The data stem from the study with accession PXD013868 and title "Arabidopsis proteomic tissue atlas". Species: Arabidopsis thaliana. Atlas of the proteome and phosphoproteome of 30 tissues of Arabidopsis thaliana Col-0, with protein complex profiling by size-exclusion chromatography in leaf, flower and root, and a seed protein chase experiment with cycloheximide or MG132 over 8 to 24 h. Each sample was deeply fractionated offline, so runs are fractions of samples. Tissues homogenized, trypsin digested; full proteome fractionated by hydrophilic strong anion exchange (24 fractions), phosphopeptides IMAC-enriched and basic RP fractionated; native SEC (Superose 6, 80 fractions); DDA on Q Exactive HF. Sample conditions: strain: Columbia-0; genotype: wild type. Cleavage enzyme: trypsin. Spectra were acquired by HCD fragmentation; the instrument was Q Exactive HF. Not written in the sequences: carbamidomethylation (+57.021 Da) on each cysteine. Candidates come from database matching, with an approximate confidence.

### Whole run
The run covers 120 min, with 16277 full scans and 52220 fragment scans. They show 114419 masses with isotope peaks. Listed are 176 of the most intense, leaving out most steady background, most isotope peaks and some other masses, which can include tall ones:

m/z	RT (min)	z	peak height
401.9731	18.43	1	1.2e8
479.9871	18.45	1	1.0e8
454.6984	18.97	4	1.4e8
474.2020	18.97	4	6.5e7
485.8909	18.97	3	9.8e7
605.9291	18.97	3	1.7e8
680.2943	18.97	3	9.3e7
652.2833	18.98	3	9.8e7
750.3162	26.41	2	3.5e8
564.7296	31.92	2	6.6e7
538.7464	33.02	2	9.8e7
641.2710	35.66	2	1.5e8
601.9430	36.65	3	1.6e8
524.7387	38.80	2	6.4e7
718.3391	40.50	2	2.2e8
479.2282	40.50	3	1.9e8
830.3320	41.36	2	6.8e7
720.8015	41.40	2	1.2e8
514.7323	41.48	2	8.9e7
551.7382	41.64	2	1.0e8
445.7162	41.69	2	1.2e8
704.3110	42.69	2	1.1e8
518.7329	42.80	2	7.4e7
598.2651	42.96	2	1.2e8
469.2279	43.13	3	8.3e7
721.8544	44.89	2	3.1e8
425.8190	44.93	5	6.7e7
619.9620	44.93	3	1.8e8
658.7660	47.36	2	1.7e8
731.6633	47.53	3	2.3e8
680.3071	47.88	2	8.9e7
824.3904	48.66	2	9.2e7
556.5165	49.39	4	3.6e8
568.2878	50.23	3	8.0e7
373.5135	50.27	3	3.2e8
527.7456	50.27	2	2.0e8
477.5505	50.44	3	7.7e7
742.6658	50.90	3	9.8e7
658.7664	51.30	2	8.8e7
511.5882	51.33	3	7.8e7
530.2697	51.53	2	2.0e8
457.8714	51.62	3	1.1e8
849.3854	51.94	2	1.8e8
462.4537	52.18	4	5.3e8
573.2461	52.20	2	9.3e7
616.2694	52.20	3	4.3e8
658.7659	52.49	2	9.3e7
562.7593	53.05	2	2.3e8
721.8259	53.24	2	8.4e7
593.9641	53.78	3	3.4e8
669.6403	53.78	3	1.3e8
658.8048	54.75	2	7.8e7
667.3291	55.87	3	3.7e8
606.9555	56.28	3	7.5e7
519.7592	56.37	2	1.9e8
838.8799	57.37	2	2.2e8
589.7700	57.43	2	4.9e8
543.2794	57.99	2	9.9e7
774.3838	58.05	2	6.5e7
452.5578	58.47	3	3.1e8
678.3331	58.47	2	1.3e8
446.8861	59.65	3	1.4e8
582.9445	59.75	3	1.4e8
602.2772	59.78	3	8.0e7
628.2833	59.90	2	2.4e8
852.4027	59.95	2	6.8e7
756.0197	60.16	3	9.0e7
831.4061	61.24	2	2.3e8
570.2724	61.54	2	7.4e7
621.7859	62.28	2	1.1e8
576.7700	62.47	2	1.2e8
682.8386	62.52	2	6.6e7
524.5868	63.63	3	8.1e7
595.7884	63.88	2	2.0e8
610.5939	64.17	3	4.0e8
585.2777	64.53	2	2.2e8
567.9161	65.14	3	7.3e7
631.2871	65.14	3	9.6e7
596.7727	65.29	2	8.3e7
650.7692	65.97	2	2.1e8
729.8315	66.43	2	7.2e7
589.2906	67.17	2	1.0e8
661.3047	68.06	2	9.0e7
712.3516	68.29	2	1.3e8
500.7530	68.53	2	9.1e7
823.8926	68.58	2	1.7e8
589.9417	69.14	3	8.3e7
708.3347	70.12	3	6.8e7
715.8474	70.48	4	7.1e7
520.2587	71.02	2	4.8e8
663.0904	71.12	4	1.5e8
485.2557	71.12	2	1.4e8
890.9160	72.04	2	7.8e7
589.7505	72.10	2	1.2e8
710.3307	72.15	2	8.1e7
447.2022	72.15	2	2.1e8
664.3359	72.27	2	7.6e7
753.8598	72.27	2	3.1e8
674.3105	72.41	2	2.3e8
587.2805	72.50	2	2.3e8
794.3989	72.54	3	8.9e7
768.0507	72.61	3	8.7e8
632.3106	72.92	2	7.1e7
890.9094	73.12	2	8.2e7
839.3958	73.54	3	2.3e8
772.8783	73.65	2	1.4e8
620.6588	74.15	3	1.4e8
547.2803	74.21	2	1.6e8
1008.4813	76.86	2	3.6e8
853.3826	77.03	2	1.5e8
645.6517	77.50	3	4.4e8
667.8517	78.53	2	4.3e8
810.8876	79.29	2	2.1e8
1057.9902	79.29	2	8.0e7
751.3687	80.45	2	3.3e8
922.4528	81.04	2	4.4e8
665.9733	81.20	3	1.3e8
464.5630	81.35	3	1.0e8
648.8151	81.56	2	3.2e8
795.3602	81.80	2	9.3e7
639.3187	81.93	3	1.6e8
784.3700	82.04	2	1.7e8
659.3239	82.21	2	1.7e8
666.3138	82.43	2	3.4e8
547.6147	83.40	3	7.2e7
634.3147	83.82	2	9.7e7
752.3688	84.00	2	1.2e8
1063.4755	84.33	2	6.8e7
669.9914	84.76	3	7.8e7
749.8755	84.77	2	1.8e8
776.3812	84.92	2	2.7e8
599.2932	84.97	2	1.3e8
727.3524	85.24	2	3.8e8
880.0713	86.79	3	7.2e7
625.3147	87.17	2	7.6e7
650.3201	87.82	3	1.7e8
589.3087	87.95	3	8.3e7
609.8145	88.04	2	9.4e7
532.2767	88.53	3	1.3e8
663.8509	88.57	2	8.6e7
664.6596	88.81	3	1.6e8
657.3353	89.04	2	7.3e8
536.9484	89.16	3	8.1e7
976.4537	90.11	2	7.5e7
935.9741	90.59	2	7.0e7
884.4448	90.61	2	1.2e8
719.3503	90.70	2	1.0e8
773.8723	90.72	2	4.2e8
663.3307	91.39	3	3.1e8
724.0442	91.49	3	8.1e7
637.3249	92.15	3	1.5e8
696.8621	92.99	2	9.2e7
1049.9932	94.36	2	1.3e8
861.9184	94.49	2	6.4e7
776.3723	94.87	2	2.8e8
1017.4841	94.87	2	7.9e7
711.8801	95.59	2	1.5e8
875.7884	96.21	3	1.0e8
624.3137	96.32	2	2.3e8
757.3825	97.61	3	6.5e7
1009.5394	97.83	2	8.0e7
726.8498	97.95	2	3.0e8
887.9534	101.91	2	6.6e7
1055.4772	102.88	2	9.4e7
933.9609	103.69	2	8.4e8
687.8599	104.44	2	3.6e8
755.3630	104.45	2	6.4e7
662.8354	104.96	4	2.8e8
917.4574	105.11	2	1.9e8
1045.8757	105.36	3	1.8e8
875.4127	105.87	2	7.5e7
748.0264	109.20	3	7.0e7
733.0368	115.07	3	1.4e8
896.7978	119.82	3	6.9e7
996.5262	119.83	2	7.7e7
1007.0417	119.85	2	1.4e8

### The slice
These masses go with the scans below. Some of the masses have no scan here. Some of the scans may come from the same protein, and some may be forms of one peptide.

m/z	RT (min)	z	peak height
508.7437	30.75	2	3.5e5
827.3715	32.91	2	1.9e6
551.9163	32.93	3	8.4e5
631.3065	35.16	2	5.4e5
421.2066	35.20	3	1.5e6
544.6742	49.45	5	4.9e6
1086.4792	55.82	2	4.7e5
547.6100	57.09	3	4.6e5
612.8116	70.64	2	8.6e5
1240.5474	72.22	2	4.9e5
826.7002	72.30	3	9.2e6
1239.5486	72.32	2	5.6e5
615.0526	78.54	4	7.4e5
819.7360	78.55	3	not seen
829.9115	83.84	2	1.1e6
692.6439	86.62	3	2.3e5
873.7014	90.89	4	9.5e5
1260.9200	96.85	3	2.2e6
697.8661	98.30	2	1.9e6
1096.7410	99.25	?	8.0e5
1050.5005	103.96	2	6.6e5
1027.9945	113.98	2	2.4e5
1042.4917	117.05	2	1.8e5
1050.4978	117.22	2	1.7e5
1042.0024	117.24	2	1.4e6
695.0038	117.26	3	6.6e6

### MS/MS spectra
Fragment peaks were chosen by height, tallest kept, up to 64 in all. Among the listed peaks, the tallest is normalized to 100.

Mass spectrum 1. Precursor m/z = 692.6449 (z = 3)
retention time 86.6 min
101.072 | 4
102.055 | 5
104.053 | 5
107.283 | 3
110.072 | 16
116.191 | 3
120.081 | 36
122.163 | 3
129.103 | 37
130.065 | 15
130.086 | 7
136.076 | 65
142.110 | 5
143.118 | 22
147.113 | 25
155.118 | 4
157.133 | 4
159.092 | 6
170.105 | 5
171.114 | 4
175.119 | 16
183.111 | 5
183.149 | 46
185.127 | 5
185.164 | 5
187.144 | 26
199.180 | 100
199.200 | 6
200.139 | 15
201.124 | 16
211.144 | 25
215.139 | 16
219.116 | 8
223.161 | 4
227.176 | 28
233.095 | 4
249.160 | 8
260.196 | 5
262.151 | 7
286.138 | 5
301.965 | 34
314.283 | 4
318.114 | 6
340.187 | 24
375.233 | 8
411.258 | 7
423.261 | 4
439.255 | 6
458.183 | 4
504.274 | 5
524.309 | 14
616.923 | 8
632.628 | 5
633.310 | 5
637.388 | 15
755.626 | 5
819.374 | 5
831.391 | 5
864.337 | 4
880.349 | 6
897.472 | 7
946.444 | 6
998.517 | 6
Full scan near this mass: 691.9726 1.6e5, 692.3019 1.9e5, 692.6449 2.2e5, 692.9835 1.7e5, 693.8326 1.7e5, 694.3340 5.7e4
Top candidate: YKEM[+15.9949]M[+15.9949]EAYTEMLTYIK [80%]
Protein: COP9 signalosome complex subunit 2 (CSN2, Q8W207), if the peptide is right
Explained peaks:
147.11 → y(1)
260.20 → y(2)
423.26 → y(3)
524.31 → y(4)
637.39 → y(5)
897.47 → y(7)
998.52 → y(8)
458.18 → b(7)^2+
129.10 → y(1)-H2O
130.09 → y(1)-NH3
819.37 → y(13)-H2O^2+
102.06 → imm. E
104.05 → imm. M
136.08 → imm. Y

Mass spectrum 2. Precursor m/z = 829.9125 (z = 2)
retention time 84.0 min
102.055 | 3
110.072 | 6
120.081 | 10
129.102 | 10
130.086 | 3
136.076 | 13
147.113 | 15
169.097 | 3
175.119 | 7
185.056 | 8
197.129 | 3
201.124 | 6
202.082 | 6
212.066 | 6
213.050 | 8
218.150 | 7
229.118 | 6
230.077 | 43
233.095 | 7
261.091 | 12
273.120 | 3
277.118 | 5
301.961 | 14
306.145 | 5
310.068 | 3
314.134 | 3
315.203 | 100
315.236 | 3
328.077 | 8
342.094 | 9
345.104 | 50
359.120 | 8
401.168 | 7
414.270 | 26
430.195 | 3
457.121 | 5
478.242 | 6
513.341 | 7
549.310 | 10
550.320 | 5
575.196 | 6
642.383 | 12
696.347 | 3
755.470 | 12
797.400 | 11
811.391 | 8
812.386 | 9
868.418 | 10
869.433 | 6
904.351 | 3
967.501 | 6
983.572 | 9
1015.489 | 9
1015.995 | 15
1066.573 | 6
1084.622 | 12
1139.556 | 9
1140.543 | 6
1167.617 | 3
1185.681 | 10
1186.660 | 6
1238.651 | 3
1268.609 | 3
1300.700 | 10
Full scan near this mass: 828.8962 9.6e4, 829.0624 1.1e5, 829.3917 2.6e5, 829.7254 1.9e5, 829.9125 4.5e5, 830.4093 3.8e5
Top candidate: DNEDTTDLLEVVPAK [99%]
Protein: Calmodulin binding protein PICBP (PICBP, A0A1P8BH59)
Explained peaks:
147.11 → y(1)
218.15 → y(2)
315.20 → y(3)
414.27 → y(4)
513.34 → y(5)
642.38 → y(6)
755.47 → y(7)
983.57 → y(9)
1084.62 → y(10)
1185.68 → y(11)
1300.70 → y(12)
230.08 → b(2)
359.12 → b(3)
575.20 → b(5)
904.35 → b(8)
129.10 → y(1)-H2O
130.09 → y(1)-NH3
201.12 → y(2)-NH3
212.07 → b(2)-H2O
213.05 → b(2)-NH3
342.09 → b(3)-NH3
457.12 → b(4)-NH3
202.08 → a(2)
169.10 → internal-PA
197.13 → internal-VP
229.12 → internal-DL
102.06 → imm. E

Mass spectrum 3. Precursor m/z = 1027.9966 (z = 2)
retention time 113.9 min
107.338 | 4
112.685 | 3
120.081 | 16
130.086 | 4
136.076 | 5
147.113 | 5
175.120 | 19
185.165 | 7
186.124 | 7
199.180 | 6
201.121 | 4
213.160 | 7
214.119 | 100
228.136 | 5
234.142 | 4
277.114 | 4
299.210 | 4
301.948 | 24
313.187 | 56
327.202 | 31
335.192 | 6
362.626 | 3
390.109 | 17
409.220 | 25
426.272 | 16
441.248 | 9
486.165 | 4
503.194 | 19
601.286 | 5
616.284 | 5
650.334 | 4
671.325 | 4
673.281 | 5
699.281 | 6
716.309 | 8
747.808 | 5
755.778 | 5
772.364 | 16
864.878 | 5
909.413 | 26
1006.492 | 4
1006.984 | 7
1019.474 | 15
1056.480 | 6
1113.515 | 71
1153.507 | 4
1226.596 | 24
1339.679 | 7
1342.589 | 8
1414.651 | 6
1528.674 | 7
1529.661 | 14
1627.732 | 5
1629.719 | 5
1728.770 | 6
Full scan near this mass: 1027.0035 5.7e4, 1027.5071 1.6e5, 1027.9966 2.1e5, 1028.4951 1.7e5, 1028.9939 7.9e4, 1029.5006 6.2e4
Top candidate: [+43.0058]-GLLNCDLIGFHTFDYAR [85%]
Protein: Probable alpha,alpha-trehalose-phosphate synthase [UDP-forming] 8 (TPS8, Q0WUI9) (or a close relative)
Explained peaks:
175.12 → y(1)
409.22 → y(3)
671.33 → y(5)
772.36 → y(6)
909.41 → y(7)
1056.48 → y(8)
1113.52 → y(9)
1226.60 → y(10)
1339.68 → y(11)
1728.77 → y(14)
864.88 → y(14)^2+
214.12 → b(2)
327.20 → b(3)
441.25 → b(4)
601.29 → b(5)
716.31 → b(6)
699.28 → b(6)-NH3
1629.72 → b(14)-NH3
186.12 → a(2)
299.21 → a(3)
1019.47 → prec-NH3^2+
228.14 → internal-LN
390.11 → internal-NCD
503.19 → internal-LNCD
120.08 → imm. F
136.08 → imm. Y

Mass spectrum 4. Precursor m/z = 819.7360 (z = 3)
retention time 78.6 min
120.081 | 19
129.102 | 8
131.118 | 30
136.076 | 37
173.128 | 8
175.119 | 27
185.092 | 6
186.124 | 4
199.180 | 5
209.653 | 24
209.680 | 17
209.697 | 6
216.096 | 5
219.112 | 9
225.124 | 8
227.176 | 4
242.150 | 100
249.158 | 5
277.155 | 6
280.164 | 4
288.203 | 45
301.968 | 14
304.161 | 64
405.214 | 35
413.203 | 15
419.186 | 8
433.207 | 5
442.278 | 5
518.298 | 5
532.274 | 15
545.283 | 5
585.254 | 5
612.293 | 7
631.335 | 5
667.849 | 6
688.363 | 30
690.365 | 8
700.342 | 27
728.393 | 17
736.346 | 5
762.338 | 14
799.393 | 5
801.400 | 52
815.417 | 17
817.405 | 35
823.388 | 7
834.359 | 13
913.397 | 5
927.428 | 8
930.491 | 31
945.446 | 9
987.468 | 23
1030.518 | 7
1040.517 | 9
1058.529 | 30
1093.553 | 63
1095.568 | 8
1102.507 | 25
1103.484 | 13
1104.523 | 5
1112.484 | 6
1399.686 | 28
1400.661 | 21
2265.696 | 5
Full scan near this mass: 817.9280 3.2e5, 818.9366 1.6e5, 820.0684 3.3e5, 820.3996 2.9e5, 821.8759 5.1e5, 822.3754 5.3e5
Top candidate: HKGGEVYSSLPSLDGDSPDLDIR [90%]
Protein: SWI/SNF complex subunit SWI3C (SWI3C, Q9XI07)
Explained peaks:
175.12 → y(1)
288.20 → y(2)
631.34 → y(5)
728.39 → y(6)
815.42 → y(7)
987.47 → y(9)
1102.51 → y(10)
1399.69 → y(13)
700.34 → y(13)^2+
945.45 → b(9)
1058.53 → b(10)
927.43 → b(9)-H2O
1040.52 → b(10)-H2O
413.20 → internal-PSLD
585.25 → internal-PSLDGD
136.08 → imm. Y

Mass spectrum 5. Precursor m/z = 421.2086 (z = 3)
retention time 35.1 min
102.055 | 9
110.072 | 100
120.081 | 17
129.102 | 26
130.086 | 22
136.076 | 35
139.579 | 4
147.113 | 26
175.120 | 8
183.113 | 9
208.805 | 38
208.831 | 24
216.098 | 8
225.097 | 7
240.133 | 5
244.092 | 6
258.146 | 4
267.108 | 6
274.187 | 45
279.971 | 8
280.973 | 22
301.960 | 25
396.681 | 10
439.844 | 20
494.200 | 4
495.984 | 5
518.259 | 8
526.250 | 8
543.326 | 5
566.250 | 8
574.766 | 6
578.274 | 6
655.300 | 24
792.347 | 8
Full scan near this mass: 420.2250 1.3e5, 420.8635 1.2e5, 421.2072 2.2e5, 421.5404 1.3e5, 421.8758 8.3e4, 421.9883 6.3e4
Top candidate: LNELHESYEK [99%]
Protein: Plant intracellular Ras-group-related LRR protein 1 (PIRL1, Q9FFJ3)
Explained peaks:
147.11 → y(1)
526.25 → y(4)
655.30 → y(5)
792.35 → y(6)
396.68 → y(6)^2+
574.77 → y(9)^2+
129.10 → y(1)-H2O
130.09 → y(1)-NH3
258.15 → y(2)-H2O
566.25 → y(9)-NH3^2+
216.10 → internal-NE-CO
244.09 → internal-NE
267.11 → internal-HE
102.06 → imm. E
110.07 → imm. H
136.08 → imm. Y

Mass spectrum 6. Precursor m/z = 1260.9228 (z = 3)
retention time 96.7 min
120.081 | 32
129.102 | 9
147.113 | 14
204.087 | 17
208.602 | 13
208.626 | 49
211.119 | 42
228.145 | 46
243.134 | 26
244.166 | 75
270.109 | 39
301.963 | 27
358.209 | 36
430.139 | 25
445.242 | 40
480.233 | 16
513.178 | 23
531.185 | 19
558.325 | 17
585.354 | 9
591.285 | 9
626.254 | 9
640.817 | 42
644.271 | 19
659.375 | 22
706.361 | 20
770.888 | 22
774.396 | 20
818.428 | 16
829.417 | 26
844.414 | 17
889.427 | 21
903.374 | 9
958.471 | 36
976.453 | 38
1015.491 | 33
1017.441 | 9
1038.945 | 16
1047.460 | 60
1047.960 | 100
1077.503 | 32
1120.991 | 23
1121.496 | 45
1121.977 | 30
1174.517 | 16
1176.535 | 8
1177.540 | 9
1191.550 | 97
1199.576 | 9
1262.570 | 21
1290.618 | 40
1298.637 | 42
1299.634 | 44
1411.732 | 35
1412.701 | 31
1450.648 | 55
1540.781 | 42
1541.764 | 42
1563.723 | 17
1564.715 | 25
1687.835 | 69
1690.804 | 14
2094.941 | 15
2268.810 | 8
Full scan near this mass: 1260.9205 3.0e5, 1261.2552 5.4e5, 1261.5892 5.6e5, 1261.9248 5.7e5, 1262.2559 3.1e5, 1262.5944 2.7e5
Top candidate: ARPLFEDEGPSVIEFPGDCTICVNTSDDTLSNPK [99%]
Protein: Kinesin-like protein KIN-14A (KIN14A, Q9LX99)
Explained peaks:
147.11 → y(1)
244.17 → y(2)
358.21 → y(3)
445.24 → y(4)
558.33 → y(5)
659.38 → y(6)
774.40 → y(7)
889.43 → y(8)
976.45 → y(9)
1077.50 → y(10)
1191.55 → y(11)
1290.62 → y(12)
1450.65 → y(13)
1563.72 → y(14)
1047.46 → y(19)^2+
1120.99 → y(20)^2+
228.15 → b(2)
585.35 → b(5)
829.42 → b(7)
958.47 → b(8)
1015.49 → b(9)
1199.58 → b(11)
1298.64 → b(12)
1411.73 → b(13)
706.36 → b(13)^2+
1540.78 → b(14)
770.89 → b(14)^2+
1687.84 → b(15)
844.41 → b(15)^2+
129.10 → y(1)-H2O
1174.52 → y(11)-NH3
1038.95 → y(19)-NH3^2+
211.12 → b(2)-NH3
591.29 → b(11)-H2O^2+
640.82 → b(12)-H2O^2+
243.13 → internal-IE
270.11 → internal-PGD
430.14 → internal-PGDC
531.19 → internal-PGDCT
644.27 → internal-PGDCTI
120.08 → imm. F
1047.96 → y(19)^2+ M+1
1121.50 → y(20)^2+ M+1
1299.63 → b(12) M+1
1564.72 → y(14) M+1

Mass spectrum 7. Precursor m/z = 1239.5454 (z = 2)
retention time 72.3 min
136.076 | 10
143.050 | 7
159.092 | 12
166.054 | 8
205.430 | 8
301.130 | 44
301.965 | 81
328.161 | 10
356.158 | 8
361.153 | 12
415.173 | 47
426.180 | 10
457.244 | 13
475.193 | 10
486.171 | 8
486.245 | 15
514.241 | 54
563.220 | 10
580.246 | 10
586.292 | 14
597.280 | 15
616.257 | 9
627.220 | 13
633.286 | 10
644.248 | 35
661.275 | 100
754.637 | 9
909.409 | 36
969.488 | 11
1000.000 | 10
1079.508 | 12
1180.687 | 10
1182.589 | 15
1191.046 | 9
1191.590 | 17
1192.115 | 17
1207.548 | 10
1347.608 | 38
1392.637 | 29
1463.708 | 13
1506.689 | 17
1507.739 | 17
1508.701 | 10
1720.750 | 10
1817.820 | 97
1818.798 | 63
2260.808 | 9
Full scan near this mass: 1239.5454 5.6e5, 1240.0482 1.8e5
Top candidate: WNNVM[+15.9949]PPCAPTDLNHEEFYK [99%]
Protein: Chlorophyllase-1 (CLH1, O22527)
Explained peaks:
457.24 → y(3)
586.29 → y(4)
1079.51 → y(8)
1392.64 → y(11)
1720.75 → y(14)
1817.82 → y(15)
909.41 → y(15)^2+
301.13 → b(2)
415.17 → b(3)
514.24 → b(4)
661.28 → b(5)
597.28 → b(5)-CH4SO
644.25 → b(5)-NH3
486.25 → a(4)
1207.55 → prec-CH4SO^2+
328.16 → internal-NNV
361.15 → internal-NVM[+15.9949]
426.18 → internal-PPCA
136.08 → imm. Y
159.09 → imm. W

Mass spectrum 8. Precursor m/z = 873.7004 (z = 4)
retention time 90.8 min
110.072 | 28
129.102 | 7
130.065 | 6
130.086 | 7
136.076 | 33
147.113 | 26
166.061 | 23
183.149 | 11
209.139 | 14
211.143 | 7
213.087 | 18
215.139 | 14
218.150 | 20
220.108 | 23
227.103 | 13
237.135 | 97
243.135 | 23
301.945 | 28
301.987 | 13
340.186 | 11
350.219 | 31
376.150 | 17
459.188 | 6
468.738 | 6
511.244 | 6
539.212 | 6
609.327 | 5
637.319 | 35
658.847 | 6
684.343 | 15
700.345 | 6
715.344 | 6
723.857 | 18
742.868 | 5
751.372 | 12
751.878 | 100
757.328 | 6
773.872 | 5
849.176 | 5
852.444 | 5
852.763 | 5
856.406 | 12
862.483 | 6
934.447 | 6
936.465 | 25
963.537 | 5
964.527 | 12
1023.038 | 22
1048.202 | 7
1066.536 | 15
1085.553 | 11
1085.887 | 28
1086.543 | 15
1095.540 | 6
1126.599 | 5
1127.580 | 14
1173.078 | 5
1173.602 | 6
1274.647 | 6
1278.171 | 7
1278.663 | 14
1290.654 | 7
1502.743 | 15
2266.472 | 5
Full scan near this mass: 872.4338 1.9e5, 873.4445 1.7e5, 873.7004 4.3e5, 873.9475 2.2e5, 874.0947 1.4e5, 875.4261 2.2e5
Top candidate: VHLQYTGHPIANDPLYLNQHIDNLETYIAK selected as M+1 [90%]
Protein: RNA pseudouridine synthase 7 (At5g51140, Q9LU60)
Explained peaks:
147.11 → y(1)
218.15 → y(2)
1066.54 → y(9)
658.85 → y(11)^2+
1023.04 → y(17)^2+
1278.17 → y(22)^2+
852.44 → y(22)^3+
1085.55 → y(28)^3+
237.14 → b(2)
350.22 → b(3)
936.47 → b(8)
468.74 → b(8)^2+
609.33 → b(11)^2+
723.86 → b(13)^2+
129.10 → y(1)-H2O
130.09 → y(1)-NH3
715.34 → b(13)-NH3^2+
209.14 → a(2)
110.07 → imm. H
136.08 → imm. Y
1085.89 → y(28)^3+ M+1
1278.66 → y(22)^2+ M+1

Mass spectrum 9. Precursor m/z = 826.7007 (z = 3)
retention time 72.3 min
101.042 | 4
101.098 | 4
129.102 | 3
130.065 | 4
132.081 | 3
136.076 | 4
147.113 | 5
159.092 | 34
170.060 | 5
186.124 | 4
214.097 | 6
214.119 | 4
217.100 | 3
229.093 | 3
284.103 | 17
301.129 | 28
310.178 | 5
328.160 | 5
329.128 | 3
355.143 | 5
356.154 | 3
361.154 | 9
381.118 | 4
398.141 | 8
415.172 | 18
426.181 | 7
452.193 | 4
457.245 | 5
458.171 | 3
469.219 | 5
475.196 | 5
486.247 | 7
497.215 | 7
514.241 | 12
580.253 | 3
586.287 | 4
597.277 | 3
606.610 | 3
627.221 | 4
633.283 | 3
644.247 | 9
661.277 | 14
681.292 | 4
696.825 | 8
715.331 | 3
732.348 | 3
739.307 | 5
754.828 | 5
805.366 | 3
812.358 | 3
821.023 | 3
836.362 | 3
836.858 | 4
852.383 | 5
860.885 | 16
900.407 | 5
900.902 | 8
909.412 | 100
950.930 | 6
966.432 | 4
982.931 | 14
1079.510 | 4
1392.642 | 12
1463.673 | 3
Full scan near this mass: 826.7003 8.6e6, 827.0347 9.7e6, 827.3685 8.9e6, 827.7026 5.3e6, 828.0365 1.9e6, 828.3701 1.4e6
Same neutral mass as scan 7, in a different charge state and at about the same time. Recurring here: scan 7's b(3), b(4), b(5), y(3), y(4), y(8), y(11) and y(15)^2+.
Top candidate: WNNVM[+15.9949]PPCAPTDLNHEEFYK [99%]
Protein: Chlorophyllase-1 (CLH1, O22527)
Explained peaks:
147.11 → y(1)
310.18 → y(2)
457.25 → y(3)
586.29 → y(4)
715.33 → y(5)
852.38 → y(6)
966.43 → y(7)
1079.51 → y(8)
1392.64 → y(11)
696.83 → y(11)^2+
1463.67 → y(12)
732.35 → y(12)^2+
812.36 → y(13)^2+
860.89 → y(14)^2+
909.41 → y(15)^2+
982.93 → y(16)^2+
301.13 → b(2)
415.17 → b(3)
514.24 → b(4)
661.28 → b(5)
129.10 → y(1)-H2O
900.41 → y(15)-H2O^2+
900.90 → y(15)-NH3^2+
950.93 → y(16)-CH4SO^2+
284.10 → b(2)-NH3
497.22 → b(4)-NH3
597.28 → b(5)-CH4SO
644.25 → b(5)-NH3
486.25 → a(4)
633.28 → a(5)
805.37 → prec-CH4SO^3+
821.02 → prec-NH3^3+
186.12 → internal-NV-CO
214.12 → internal-NV
229.09 → internal-NN
328.16 → internal-NNV
329.13 → internal-PCA
355.14 → internal-PPC
361.15 → internal-NVM[+15.9949]
426.18 → internal-PPCA
475.20 → internal-NNVM[+15.9949]
136.08 → imm. Y
159.09 → imm. W

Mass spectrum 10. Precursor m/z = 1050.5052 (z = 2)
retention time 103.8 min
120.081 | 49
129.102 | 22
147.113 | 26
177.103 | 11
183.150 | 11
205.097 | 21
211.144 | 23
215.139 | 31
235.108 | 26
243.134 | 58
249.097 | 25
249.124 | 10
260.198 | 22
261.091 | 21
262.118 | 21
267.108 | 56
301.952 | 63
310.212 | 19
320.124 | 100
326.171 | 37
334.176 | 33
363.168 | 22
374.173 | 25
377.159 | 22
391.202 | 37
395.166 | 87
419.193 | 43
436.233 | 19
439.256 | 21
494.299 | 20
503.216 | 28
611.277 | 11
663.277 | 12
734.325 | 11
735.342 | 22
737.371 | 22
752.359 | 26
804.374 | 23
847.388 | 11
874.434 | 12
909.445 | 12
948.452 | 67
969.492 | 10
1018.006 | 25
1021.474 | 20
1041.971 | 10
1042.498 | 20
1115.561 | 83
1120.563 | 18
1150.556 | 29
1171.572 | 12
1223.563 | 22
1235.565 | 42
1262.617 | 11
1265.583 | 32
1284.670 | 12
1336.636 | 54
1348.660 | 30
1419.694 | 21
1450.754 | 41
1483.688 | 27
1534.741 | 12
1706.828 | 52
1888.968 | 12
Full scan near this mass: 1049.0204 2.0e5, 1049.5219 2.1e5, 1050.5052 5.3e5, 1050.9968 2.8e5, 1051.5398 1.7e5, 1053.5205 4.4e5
Top candidate: GFDVFNALDVM[+15.9949]HNESFLK selected as M+1 [75%]; GFDVFN[+0.9840]ALDVM[+15.9949]HNESFLK [25%]
Protein: Glycylpeptide N-tetradecanoyltransferase 1 (NMT1, Q9LTR9)
Explained peaks for the leading candidate:
147.11 → y(1)
260.20 → y(2)
494.30 → y(4)
737.37 → y(6)
874.43 → y(7)
1021.47 → y(8)
1120.56 → y(9)
1235.57 → y(10)
1348.66 → y(11)
1419.69 → y(12)
205.10 → b(2)
320.12 → b(3)
419.19 → b(4)
129.10 → y(1)-H2O
1171.57 → y(10)-CH4SO
663.28 → b(6)-NH3
734.33 → b(7)-NH3
847.39 → b(8)-NH3
177.10 → a(2)
1018.01 → prec-CH4SO^2+
120.08 → imm. F

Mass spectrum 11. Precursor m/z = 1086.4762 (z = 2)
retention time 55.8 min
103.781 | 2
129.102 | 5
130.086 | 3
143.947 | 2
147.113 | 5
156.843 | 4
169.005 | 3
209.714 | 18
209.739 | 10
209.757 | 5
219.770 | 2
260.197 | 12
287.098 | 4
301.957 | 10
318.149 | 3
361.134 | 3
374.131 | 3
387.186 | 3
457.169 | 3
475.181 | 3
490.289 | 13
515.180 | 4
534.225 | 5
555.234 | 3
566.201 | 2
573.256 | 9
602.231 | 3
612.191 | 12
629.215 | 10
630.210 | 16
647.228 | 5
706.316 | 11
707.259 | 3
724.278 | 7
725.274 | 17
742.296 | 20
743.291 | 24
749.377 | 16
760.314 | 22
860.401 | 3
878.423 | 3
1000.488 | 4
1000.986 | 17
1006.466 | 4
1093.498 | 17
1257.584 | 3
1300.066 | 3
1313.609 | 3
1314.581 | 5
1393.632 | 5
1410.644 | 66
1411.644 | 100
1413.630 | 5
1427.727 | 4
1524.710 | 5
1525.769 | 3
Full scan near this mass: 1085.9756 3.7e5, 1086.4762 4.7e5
Top candidate: GTDSNGDLPGYSEQGSDTEIK selected as M+2 [90%]; GTDSNGDLPGYSEQ[+0.9840]GSDTEIK selected as M+1 [5%]
Protein: SWI/SNF complex subunit SWI3C (SWI3C, Q9XI07)
Explained peaks for the leading candidate:
147.11 → y(1)
260.20 → y(2)
490.29 → y(4)
749.38 → y(7)
1006.47 → y(9)
1093.50 → y(10)
1313.61 → y(12)
1410.64 → y(13)
361.13 → b(4)
475.18 → b(5)
647.23 → b(7)
760.31 → b(8)
129.10 → y(1)-H2O
130.09 → y(1)-NH3
860.40 → y(8)-NH3
1393.63 → y(13)-NH3
457.17 → b(5)-H2O
515.18 → b(6)-NH3
629.22 → b(7)-H2O
630.21 → b(7)-NH3
742.30 → b(8)-H2O
743.29 → b(8)-NH3
287.10 → internal-NGD
374.13 → internal-DSNG
1411.64 → y(13) M+1

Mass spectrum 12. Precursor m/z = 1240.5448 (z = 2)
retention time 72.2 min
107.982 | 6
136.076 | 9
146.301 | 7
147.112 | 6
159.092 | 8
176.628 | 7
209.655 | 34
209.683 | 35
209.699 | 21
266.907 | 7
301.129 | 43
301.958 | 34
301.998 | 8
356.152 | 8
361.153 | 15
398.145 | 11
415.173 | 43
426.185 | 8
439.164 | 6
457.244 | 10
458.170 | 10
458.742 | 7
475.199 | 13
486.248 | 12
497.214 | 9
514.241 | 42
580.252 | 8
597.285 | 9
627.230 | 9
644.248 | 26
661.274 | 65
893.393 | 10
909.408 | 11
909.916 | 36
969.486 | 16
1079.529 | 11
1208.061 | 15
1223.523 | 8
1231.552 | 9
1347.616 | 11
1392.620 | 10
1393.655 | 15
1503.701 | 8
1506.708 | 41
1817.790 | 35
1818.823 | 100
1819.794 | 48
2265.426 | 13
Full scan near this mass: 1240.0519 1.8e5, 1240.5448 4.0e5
Top candidate: WNNVM[+15.9949]PPCAPTDLNHEEFYK selected as M+2 [90%]
Protein: Chlorophyllase-1 (CLH1, O22527)
Explained peaks:
147.11 → y(1)
457.24 → y(3)
1817.79 → y(15)
909.41 → y(15)^2+
301.13 → b(2)
415.17 → b(3)
514.24 → b(4)
661.27 → b(5)
398.15 → b(3)-NH3
497.21 → b(4)-NH3
644.25 → b(5)-NH3
486.25 → a(4)
361.15 → internal-NVM[+15.9949]
475.20 → internal-NNVM[+15.9949]
136.08 → imm. Y
159.09 → imm. W
909.92 → y(15)^2+ M+1

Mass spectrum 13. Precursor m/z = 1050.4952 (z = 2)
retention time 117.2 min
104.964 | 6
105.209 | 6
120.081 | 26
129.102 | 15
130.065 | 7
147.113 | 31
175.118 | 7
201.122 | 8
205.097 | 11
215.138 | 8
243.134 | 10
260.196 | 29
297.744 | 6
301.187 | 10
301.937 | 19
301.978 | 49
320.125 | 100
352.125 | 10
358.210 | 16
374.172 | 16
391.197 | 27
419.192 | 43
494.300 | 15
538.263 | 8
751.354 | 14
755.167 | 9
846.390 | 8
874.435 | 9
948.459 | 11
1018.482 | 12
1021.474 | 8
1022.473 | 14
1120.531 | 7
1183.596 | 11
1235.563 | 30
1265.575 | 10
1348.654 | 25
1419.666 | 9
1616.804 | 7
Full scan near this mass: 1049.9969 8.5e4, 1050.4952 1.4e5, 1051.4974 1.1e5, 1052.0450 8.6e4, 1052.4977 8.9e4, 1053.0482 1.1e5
Top candidate: GFDVFNALDVM[+15.9949]HNESFLK selected as M+1 [50%]; GFDVFN[+0.9840]ALDVM[+15.9949]HNESFLK [45%]
Protein: Glycylpeptide N-tetradecanoyltransferase 1 (NMT1, Q9LTR9)
Explained peaks for the leading candidate:
147.11 → y(1)
260.20 → y(2)
494.30 → y(4)
874.44 → y(7)
1021.47 → y(8)
1120.53 → y(9)
1235.56 → y(10)
1348.65 → y(11)
1419.67 → y(12)
205.10 → b(2)
320.13 → b(3)
419.19 → b(4)
751.35 → b(7)
129.10 → y(1)-H2O
1616.80 → y(14)-CH4SO
391.20 → a(4)
120.08 → imm. F
1022.47 → y(8) M+1

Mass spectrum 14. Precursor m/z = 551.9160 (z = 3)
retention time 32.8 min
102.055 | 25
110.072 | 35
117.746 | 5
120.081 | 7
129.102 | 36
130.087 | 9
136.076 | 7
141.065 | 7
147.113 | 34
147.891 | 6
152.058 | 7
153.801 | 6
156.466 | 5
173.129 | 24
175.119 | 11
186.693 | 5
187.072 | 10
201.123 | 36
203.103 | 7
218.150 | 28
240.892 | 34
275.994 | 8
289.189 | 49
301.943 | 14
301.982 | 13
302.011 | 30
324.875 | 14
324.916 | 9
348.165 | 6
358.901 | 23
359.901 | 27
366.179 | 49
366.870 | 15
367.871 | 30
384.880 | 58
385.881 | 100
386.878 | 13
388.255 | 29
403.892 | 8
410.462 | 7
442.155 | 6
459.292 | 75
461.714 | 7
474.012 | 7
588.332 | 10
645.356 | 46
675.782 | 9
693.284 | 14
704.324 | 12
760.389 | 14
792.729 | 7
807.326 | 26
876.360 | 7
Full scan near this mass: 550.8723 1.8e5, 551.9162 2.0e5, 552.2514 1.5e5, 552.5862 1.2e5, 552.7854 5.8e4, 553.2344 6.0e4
Top candidate: DLHPDDNSDGEAVAAK [99%]
Protein: hypothetical protein (AXX17_At5g20750, A0A178UH39)
Explained peaks:
147.11 → y(1)
218.15 → y(2)
289.19 → y(3)
388.26 → y(4)
459.29 → y(5)
588.33 → y(6)
645.36 → y(7)
760.39 → y(8)
366.18 → b(3)
693.28 → b(6)
807.33 → b(7)
129.10 → y(1)-H2O
130.09 → y(1)-NH3
348.17 → b(3)-H2O
201.12 → a(2)
187.07 → internal-GE
442.16 → internal-PDDN
102.06 → imm. E
110.07 → imm. H

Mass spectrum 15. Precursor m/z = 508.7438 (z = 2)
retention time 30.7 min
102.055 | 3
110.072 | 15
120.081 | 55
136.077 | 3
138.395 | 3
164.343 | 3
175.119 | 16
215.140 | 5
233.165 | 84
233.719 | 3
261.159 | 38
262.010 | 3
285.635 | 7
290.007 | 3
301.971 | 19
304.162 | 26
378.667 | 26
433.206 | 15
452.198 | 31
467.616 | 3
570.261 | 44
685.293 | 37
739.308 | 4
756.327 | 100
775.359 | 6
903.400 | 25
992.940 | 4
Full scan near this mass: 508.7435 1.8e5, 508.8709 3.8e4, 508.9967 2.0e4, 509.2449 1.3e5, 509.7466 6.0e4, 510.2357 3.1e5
Top candidate: LFADHEER [99%]
Protein: SWI/SNF complex subunit SWI3C (SWI3C, Q9XI07)
Explained peaks:
175.12 → y(1)
304.16 → y(2)
433.21 → y(3)
570.26 → y(4)
285.64 → y(4)^2+
685.29 → y(5)
756.33 → y(6)
378.67 → y(6)^2+
903.40 → y(7)
452.20 → y(7)^2+
261.16 → b(2)
739.31 → y(6)-NH3
233.17 → a(2)
102.06 → imm. E
110.07 → imm. H
120.08 → imm. F

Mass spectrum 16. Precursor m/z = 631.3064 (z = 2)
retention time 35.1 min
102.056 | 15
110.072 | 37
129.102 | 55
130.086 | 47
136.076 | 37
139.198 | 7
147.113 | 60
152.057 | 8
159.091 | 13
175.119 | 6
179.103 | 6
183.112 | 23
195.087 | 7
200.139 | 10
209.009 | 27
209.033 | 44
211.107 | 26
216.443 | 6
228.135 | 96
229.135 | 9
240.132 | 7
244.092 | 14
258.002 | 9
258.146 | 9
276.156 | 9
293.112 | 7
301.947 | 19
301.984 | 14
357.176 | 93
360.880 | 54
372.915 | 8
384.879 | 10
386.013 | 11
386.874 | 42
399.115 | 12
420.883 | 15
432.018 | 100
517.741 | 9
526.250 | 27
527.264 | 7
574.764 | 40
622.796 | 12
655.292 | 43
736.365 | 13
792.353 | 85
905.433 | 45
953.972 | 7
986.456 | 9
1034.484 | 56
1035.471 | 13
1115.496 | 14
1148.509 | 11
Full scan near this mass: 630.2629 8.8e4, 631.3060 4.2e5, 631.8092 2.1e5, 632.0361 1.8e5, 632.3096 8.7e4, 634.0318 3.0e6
Same neutral mass as scan 5, in a different charge state and at about the same time. The peaks in common include scan 5's y(1), y(4), y(5), y(6) and y(9)^2+.
Top candidate: LNELHESYEK [99%]
Protein: Plant intracellular Ras-group-related LRR protein 1 (PIRL1, Q9FFJ3)
Explained peaks:
147.11 → y(1)
276.16 → y(2)
526.25 → y(4)
655.29 → y(5)
792.35 → y(6)
905.43 → y(7)
1034.48 → y(8)
517.74 → y(8)^2+
1148.51 → y(9)
574.76 → y(9)^2+
228.14 → b(2)
357.18 → b(3)
736.37 → b(6)
986.46 → b(8)
1115.50 → b(9)
129.10 → y(1)-H2O
130.09 → y(1)-NH3
258.15 → y(2)-H2O
211.11 → b(2)-NH3
200.14 → a(2)
622.80 → prec-NH3^2+
244.09 → internal-NE
293.11 → internal-YE
102.06 → imm. E
110.07 → imm. H
136.08 → imm. Y

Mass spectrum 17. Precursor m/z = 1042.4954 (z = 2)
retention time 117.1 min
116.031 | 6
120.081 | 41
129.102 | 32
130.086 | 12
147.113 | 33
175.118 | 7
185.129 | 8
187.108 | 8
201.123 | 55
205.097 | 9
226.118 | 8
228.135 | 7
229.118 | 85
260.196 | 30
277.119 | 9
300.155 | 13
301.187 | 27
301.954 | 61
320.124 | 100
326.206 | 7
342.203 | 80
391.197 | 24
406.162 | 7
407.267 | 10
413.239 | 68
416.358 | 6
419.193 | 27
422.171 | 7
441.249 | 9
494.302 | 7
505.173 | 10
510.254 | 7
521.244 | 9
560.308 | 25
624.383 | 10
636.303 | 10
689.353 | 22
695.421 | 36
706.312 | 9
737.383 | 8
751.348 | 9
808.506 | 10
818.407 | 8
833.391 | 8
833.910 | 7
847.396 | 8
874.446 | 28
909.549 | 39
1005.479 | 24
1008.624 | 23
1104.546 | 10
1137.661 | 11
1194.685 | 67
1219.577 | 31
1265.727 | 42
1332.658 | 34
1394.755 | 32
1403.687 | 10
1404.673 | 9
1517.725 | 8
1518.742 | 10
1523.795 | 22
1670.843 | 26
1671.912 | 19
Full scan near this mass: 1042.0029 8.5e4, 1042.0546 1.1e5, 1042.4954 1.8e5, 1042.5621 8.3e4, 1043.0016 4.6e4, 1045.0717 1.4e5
Top candidate: GFDVFN[+0.9840]ALDVMHNESFLK [75%]; GFDVFNALDVMHNESFLK selected as M+1 [15%]
Protein: Glycylpeptide N-tetradecanoyltransferase 1 (NMT1, Q9LTR9)
Explained peaks for the leading candidate:
147.11 → y(1)
260.20 → y(2)
407.27 → y(3)
494.30 → y(4)
737.38 → y(6)
874.45 → y(7)
1005.48 → y(8)
1104.55 → y(9)
1219.58 → y(10)
1332.66 → y(11)
1403.69 → y(12)
1518.74 → y(13)
833.39 → y(14)^2+
205.10 → b(2)
320.12 → b(3)
419.19 → b(4)
129.10 → y(1)-H2O
130.09 → y(1)-NH3
751.35 → y(13)-NH3^2+
847.40 → b(8)-H2O
391.20 → a(4)
300.16 → internal-N[+0.9840]AL
120.08 → imm. F

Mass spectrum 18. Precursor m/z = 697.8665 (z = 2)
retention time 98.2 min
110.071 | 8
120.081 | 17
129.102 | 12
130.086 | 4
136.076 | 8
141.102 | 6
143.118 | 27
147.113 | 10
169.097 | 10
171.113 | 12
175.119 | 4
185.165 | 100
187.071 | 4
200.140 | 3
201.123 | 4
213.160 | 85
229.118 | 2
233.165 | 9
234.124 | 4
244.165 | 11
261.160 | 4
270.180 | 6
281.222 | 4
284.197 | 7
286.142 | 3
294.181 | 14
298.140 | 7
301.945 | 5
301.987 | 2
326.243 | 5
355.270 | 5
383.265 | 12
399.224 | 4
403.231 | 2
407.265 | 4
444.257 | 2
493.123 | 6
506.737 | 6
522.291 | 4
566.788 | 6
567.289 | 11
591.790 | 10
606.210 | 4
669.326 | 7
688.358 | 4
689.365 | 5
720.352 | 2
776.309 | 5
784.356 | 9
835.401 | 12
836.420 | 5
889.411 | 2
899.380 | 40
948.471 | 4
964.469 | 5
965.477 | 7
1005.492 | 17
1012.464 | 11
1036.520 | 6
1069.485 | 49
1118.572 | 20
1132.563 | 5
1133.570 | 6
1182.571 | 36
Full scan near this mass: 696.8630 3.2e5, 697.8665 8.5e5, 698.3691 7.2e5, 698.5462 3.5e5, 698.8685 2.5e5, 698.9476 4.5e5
Top candidate: LVLGIDDM[+15.9949]DIFK [99%]
Protein: Probable alpha,alpha-trehalose-phosphate synthase [UDP-forming] 8 (TPS8, Q0WUI9)
Explained peaks:
147.11 → y(1)
294.18 → y(2)
407.27 → y(3)
522.29 → y(4)
669.33 → y(5)
784.36 → y(6)
899.38 → y(7)
1012.46 → y(8)
506.74 → y(8)^2+
1069.49 → y(9)
1182.57 → y(10)
591.79 → y(10)^2+
213.16 → b(2)
326.24 → b(3)
383.27 → b(4)
129.10 → y(1)-H2O
130.09 → y(1)-NH3
720.35 → y(6)-CH4SO
948.47 → y(8)-CH4SO
1005.49 → y(9)-CH4SO
1118.57 → y(10)-CH4SO
185.17 → a(2)
355.27 → a(4)
143.12 → internal-LG-CO
171.11 → internal-LG
201.12 → internal-ID-CO
229.12 → internal-ID
233.17 → internal-IF-CO
261.16 → internal-IF
270.18 → internal-VLG
284.20 → internal-LGI
286.14 → internal-GID
399.22 → internal-LGID
493.12 → internal-DDM[+15.9949]D
120.08 → imm. F

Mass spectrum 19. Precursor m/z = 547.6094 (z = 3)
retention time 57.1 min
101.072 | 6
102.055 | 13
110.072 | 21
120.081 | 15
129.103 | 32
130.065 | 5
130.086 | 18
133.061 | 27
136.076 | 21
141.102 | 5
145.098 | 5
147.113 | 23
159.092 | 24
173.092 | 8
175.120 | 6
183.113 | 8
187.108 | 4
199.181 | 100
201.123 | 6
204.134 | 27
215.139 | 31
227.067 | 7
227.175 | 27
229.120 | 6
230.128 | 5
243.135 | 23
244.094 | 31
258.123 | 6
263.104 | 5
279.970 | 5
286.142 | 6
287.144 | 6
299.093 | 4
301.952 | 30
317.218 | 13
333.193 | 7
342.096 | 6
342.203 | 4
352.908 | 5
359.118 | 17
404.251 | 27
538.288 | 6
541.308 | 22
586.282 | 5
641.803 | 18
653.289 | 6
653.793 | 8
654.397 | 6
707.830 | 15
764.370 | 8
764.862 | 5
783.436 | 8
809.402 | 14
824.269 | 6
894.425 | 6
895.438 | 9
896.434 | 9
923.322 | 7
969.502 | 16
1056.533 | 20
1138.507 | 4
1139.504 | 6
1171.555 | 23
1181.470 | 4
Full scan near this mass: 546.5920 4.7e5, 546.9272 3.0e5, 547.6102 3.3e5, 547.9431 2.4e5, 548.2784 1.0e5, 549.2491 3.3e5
Top candidate: ILDQDSGEELHSLGK [99%]
Protein: AT4G01090 protein (At4g01090, Q9M155)
Explained peaks:
147.11 → y(1)
204.13 → y(2)
317.22 → y(3)
404.25 → y(4)
541.31 → y(5)
654.40 → y(6)
783.44 → y(7)
969.50 → y(9)
1056.53 → y(10)
1171.56 → y(11)
586.28 → y(11)^2+
707.83 → y(13)^2+
764.37 → y(14)^2+
227.18 → b(2)
342.20 → b(3)
129.10 → y(1)-H2O
130.09 → y(1)-NH3
187.11 → y(2)-NH3
641.80 → y(12)-NH3^2+
653.79 → b(12)-H2O^2+
199.18 → a(2)
183.11 → internal-SL-H2O
201.12 → internal-SL
215.14 → internal-EL-CO
229.12 → internal-LD
243.14 → internal-EL
244.09 → internal-DQ
359.12 → internal-DQD
101.07 → imm. Q
102.06 → imm. E
110.07 → imm. H

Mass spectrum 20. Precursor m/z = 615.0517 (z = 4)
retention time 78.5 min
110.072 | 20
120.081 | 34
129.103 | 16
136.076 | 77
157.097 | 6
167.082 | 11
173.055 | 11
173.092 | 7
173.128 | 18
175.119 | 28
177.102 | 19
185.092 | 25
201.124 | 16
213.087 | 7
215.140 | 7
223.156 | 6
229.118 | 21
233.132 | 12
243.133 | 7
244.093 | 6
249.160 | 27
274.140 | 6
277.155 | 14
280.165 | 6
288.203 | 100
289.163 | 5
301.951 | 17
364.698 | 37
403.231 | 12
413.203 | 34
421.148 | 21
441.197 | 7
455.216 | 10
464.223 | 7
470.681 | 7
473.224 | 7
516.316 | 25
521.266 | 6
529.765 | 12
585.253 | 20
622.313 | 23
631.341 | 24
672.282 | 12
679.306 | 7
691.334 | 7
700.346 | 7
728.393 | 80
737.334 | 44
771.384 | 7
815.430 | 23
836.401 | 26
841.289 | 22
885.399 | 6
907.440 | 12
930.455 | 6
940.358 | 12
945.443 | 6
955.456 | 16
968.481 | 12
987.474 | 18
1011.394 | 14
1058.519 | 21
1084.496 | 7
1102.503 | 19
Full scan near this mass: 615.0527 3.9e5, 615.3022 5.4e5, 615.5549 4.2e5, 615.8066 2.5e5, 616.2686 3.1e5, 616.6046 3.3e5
The same neutral mass as scan 4, in a different charge state and at about the same time. The peaks in common include scan 4's y(1), y(2), y(5), y(6), y(7), y(9), y(10) and y(13)^2+.
Top candidate: HKGGEVYSSLPSLDGDSPDLDIR [99%]
Protein: SWI/SNF complex subunit SWI3C (SWI3C, Q9XI07)
Explained peaks:
175.12 → y(1)
288.20 → y(2)
403.23 → y(3)
516.32 → y(4)
631.34 → y(5)
728.39 → y(6)
364.70 → y(6)^2+
815.43 → y(7)
930.46 → y(8)
987.47 → y(9)
1102.50 → y(10)
700.35 → y(13)^2+
771.38 → b(7)
945.44 → b(9)
473.22 → b(9)^2+
1058.52 → b(10)
529.77 → b(10)^2+
1084.50 → y(10)-H2O
691.33 → y(13)-H2O^2+
464.22 → b(9)-H2O^2+
157.10 → internal-PS-CO
167.08 → internal-PS-H2O
173.06 → internal-DG
173.13 → internal-SL-CO
185.09 → internal-PS
201.12 → internal-SL
213.09 → internal-PD
229.12 → internal-EV
244.09 → internal-GGE
413.20 → internal-PSLD
441.20 → internal-PDLD
585.25 → internal-PSLDGD
110.07 → imm. H
136.08 → imm. Y

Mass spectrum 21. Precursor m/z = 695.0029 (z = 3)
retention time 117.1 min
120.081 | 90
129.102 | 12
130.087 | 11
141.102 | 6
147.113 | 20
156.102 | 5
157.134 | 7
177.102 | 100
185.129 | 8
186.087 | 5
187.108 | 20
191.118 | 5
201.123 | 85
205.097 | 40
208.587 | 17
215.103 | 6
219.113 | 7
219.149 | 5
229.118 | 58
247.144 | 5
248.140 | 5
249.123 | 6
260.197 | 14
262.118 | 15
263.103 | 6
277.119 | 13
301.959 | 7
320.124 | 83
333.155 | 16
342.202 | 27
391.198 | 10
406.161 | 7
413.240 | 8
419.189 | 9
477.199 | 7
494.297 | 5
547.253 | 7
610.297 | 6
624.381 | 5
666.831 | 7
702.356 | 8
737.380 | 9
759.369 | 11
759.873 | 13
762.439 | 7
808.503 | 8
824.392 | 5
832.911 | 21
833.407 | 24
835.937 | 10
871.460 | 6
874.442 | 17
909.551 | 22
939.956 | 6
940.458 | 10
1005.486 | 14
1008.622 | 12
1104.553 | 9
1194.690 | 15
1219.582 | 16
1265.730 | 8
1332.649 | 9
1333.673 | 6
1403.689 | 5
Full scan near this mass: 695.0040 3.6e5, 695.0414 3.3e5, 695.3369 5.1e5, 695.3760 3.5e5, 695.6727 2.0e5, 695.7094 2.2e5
Top candidate: GFDVFNALDVMHNESFLK [99%]
Protein: Glycylpeptide N-tetradecanoyltransferase 1 (NMT1, Q9LTR9)
Explained peaks:
147.11 → y(1)
260.20 → y(2)
494.30 → y(4)
737.38 → y(6)
874.44 → y(7)
1005.49 → y(8)
1104.55 → y(9)
1219.58 → y(10)
610.30 → y(10)^2+
1332.65 → y(11)
666.83 → y(11)^2+
1403.69 → y(12)
702.36 → y(12)^2+
759.37 → y(13)^2+
832.91 → y(14)^2+
939.96 → y(16)^2+
205.10 → b(2)
320.12 → b(3)
419.19 → b(4)
129.10 → y(1)-H2O
130.09 → y(1)-NH3
824.39 → y(14)-NH3^2+
177.10 → a(2)
391.20 → a(4)
157.13 → internal-AL-CO
185.13 → internal-AL
186.09 → internal-NA
187.11 → internal-DV-CO
215.10 → internal-DV
219.15 → internal-VF-CO
247.14 → internal-VF
262.12 → internal-FN
263.10 → internal-FD
333.16 → internal-FNA
120.08 → imm. F
759.87 → y(13)^2+ M+1
833.41 → y(14)^2+ M+1
940.46 → y(16)^2+ M+1
Looks chimeric with: DILAFEEAGEVTIANHLLK (3+), giving b(2) 229.12, b(3) 342.20, b(4) 413.24, y(5) 624.38, y(7) 808.50, y(8) 909.55, y(9) 1008.62, y(11) 1194.69

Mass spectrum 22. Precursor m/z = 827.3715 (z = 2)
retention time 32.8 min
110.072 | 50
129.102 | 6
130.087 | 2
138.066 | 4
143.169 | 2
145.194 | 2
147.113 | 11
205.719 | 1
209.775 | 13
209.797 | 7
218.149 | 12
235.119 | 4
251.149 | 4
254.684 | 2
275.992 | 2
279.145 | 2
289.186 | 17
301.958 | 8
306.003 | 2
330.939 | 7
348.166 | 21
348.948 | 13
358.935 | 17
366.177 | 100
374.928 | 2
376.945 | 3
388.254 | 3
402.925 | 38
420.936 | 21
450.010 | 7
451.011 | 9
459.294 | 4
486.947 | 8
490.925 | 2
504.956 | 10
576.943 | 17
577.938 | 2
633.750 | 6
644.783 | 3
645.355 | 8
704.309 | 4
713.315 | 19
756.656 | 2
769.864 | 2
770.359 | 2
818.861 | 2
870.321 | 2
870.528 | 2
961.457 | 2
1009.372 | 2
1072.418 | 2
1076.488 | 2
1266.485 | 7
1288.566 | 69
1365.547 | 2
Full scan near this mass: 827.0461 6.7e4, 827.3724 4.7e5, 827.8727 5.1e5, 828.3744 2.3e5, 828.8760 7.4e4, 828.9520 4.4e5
The same neutral mass as scan 14, in a different charge state and at about the same time. Recurring here: scan 14's b(3), y(1), y(2), y(3), y(4), y(5) and y(7).
Top candidate: DLHPDDNSDGEAVAAK [99%]
Protein: hypothetical protein (AXX17_At5g20750, A0A178UH39)
Explained peaks:
147.11 → y(1)
218.15 → y(2)
289.19 → y(3)
388.25 → y(4)
459.29 → y(5)
645.36 → y(7)
961.46 → y(10)
1076.49 → y(11)
1288.57 → y(13)
644.78 → y(13)^2+
713.32 → y(14)^2+
769.86 → y(15)^2+
366.18 → b(3)
1009.37 → b(9)
1266.49 → b(12)
633.75 → b(12)^2+
1365.55 → b(13)
129.10 → y(1)-H2O
130.09 → y(1)-NH3
704.31 → y(14)-H2O^2+
348.17 → b(3)-H2O
818.86 → prec-NH3^2+
235.12 → internal-HP
251.15 → internal-LH
110.07 → imm. H
770.36 → y(15)^2+ M+1

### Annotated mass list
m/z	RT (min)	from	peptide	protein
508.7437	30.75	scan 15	LFADHEER	SWI3C
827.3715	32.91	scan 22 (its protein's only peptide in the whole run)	DLHPDDNSDGEAVAAK	hypothetical protein (A0A178UH39) (rests on one peptide)
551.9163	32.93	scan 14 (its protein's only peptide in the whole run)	DLHPDDNSDGEAVAAK	hypothetical protein (A0A178UH39) (rests on one peptide)
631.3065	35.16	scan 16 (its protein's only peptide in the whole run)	LNELHESYEK	PIRL1 (rests on one peptide)
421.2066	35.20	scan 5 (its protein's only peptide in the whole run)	LNELHESYEK	PIRL1 (rests on one peptide)
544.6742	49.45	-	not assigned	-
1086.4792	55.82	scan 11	GTDSNGDLPGYSEQGSDTEIK selected as M+2	SWI3C
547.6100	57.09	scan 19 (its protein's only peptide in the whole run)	ILDQDSGEELHSLGK	AT4G01090 protein (Q9M155) (rests on one peptide)
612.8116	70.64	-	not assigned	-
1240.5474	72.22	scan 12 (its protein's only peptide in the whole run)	WNNVM[+15.9949]PPCAPTDLNHEEFYK selected as M+2	CLH1 (rests on one peptide)
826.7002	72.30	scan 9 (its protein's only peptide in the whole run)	WNNVM[+15.9949]PPCAPTDLNHEEFYK	CLH1 (rests on one peptide)
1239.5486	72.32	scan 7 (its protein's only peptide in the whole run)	WNNVM[+15.9949]PPCAPTDLNHEEFYK	CLH1 (rests on one peptide)
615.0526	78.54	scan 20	HKGGEVYSSLPSLDGDSPDLDIR	SWI3C
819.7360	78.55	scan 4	HKGGEVYSSLPSLDGDSPDLDIR	SWI3C
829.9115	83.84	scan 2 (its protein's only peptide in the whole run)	DNEDTTDLLEVVPAK	PICBP (rests on one peptide)
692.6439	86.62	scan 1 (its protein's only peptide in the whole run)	YKEM[+15.9949]M[+15.9949]EAYTEMLTYIK (uncertain)	CSN2, if the peptide is right (rests on one peptide)
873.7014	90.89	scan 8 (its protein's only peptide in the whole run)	VHLQYTGHPIANDPLYLNQHIDNLETYIAK selected as M+1	At5g51140 (rests on one peptide)
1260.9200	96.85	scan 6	ARPLFEDEGPSVIEFPGDCTICVNTSDDTLSNPK	KIN14A
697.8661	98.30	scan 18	LVLGIDDM[+15.9949]DIFK	TPS8
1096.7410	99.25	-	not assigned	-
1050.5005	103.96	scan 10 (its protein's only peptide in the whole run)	GFDVFNALDVM[+15.9949]HNESFLK selected as M+1 (uncertain)	NMT1 (rests on one peptide)
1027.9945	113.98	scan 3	[+43.0058]-GLLNCDLIGFHTFDYAR	TPS8 (or a close relative)
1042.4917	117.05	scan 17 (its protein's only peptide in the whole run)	GFDVFN[+0.9840]ALDVMHNESFLK (uncertain)	NMT1 (rests on one peptide)
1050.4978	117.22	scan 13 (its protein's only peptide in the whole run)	GFDVFNALDVM[+15.9949]HNESFLK selected as M+1 (uncertain)	NMT1 (rests on one peptide)
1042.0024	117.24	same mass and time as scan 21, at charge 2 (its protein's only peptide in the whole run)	GFDVFNALDVMHNESFLK	NMT1 (rests on one peptide)
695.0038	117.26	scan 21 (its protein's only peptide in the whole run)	GFDVFNALDVMHNESFLK	NMT1 (rests on one peptide)

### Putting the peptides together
- Scans 3 and 18: 2 peptides of Probable alpha,alpha-trehalose-phosphate synthase [UDP-forming] 8 (TPS8, Q0WUI9). These scans cover residues 249-265 and 334-345 of its 856 residues. 1 of the peptides could also come from a close relative.
- Scans 4, 11, 15 and 20: 3 peptides of SWI/SNF complex subunit SWI3C (SWI3C, Q9XI07). These scans cover residues 313-335, 473-493 and 596-603 of its 807 residues.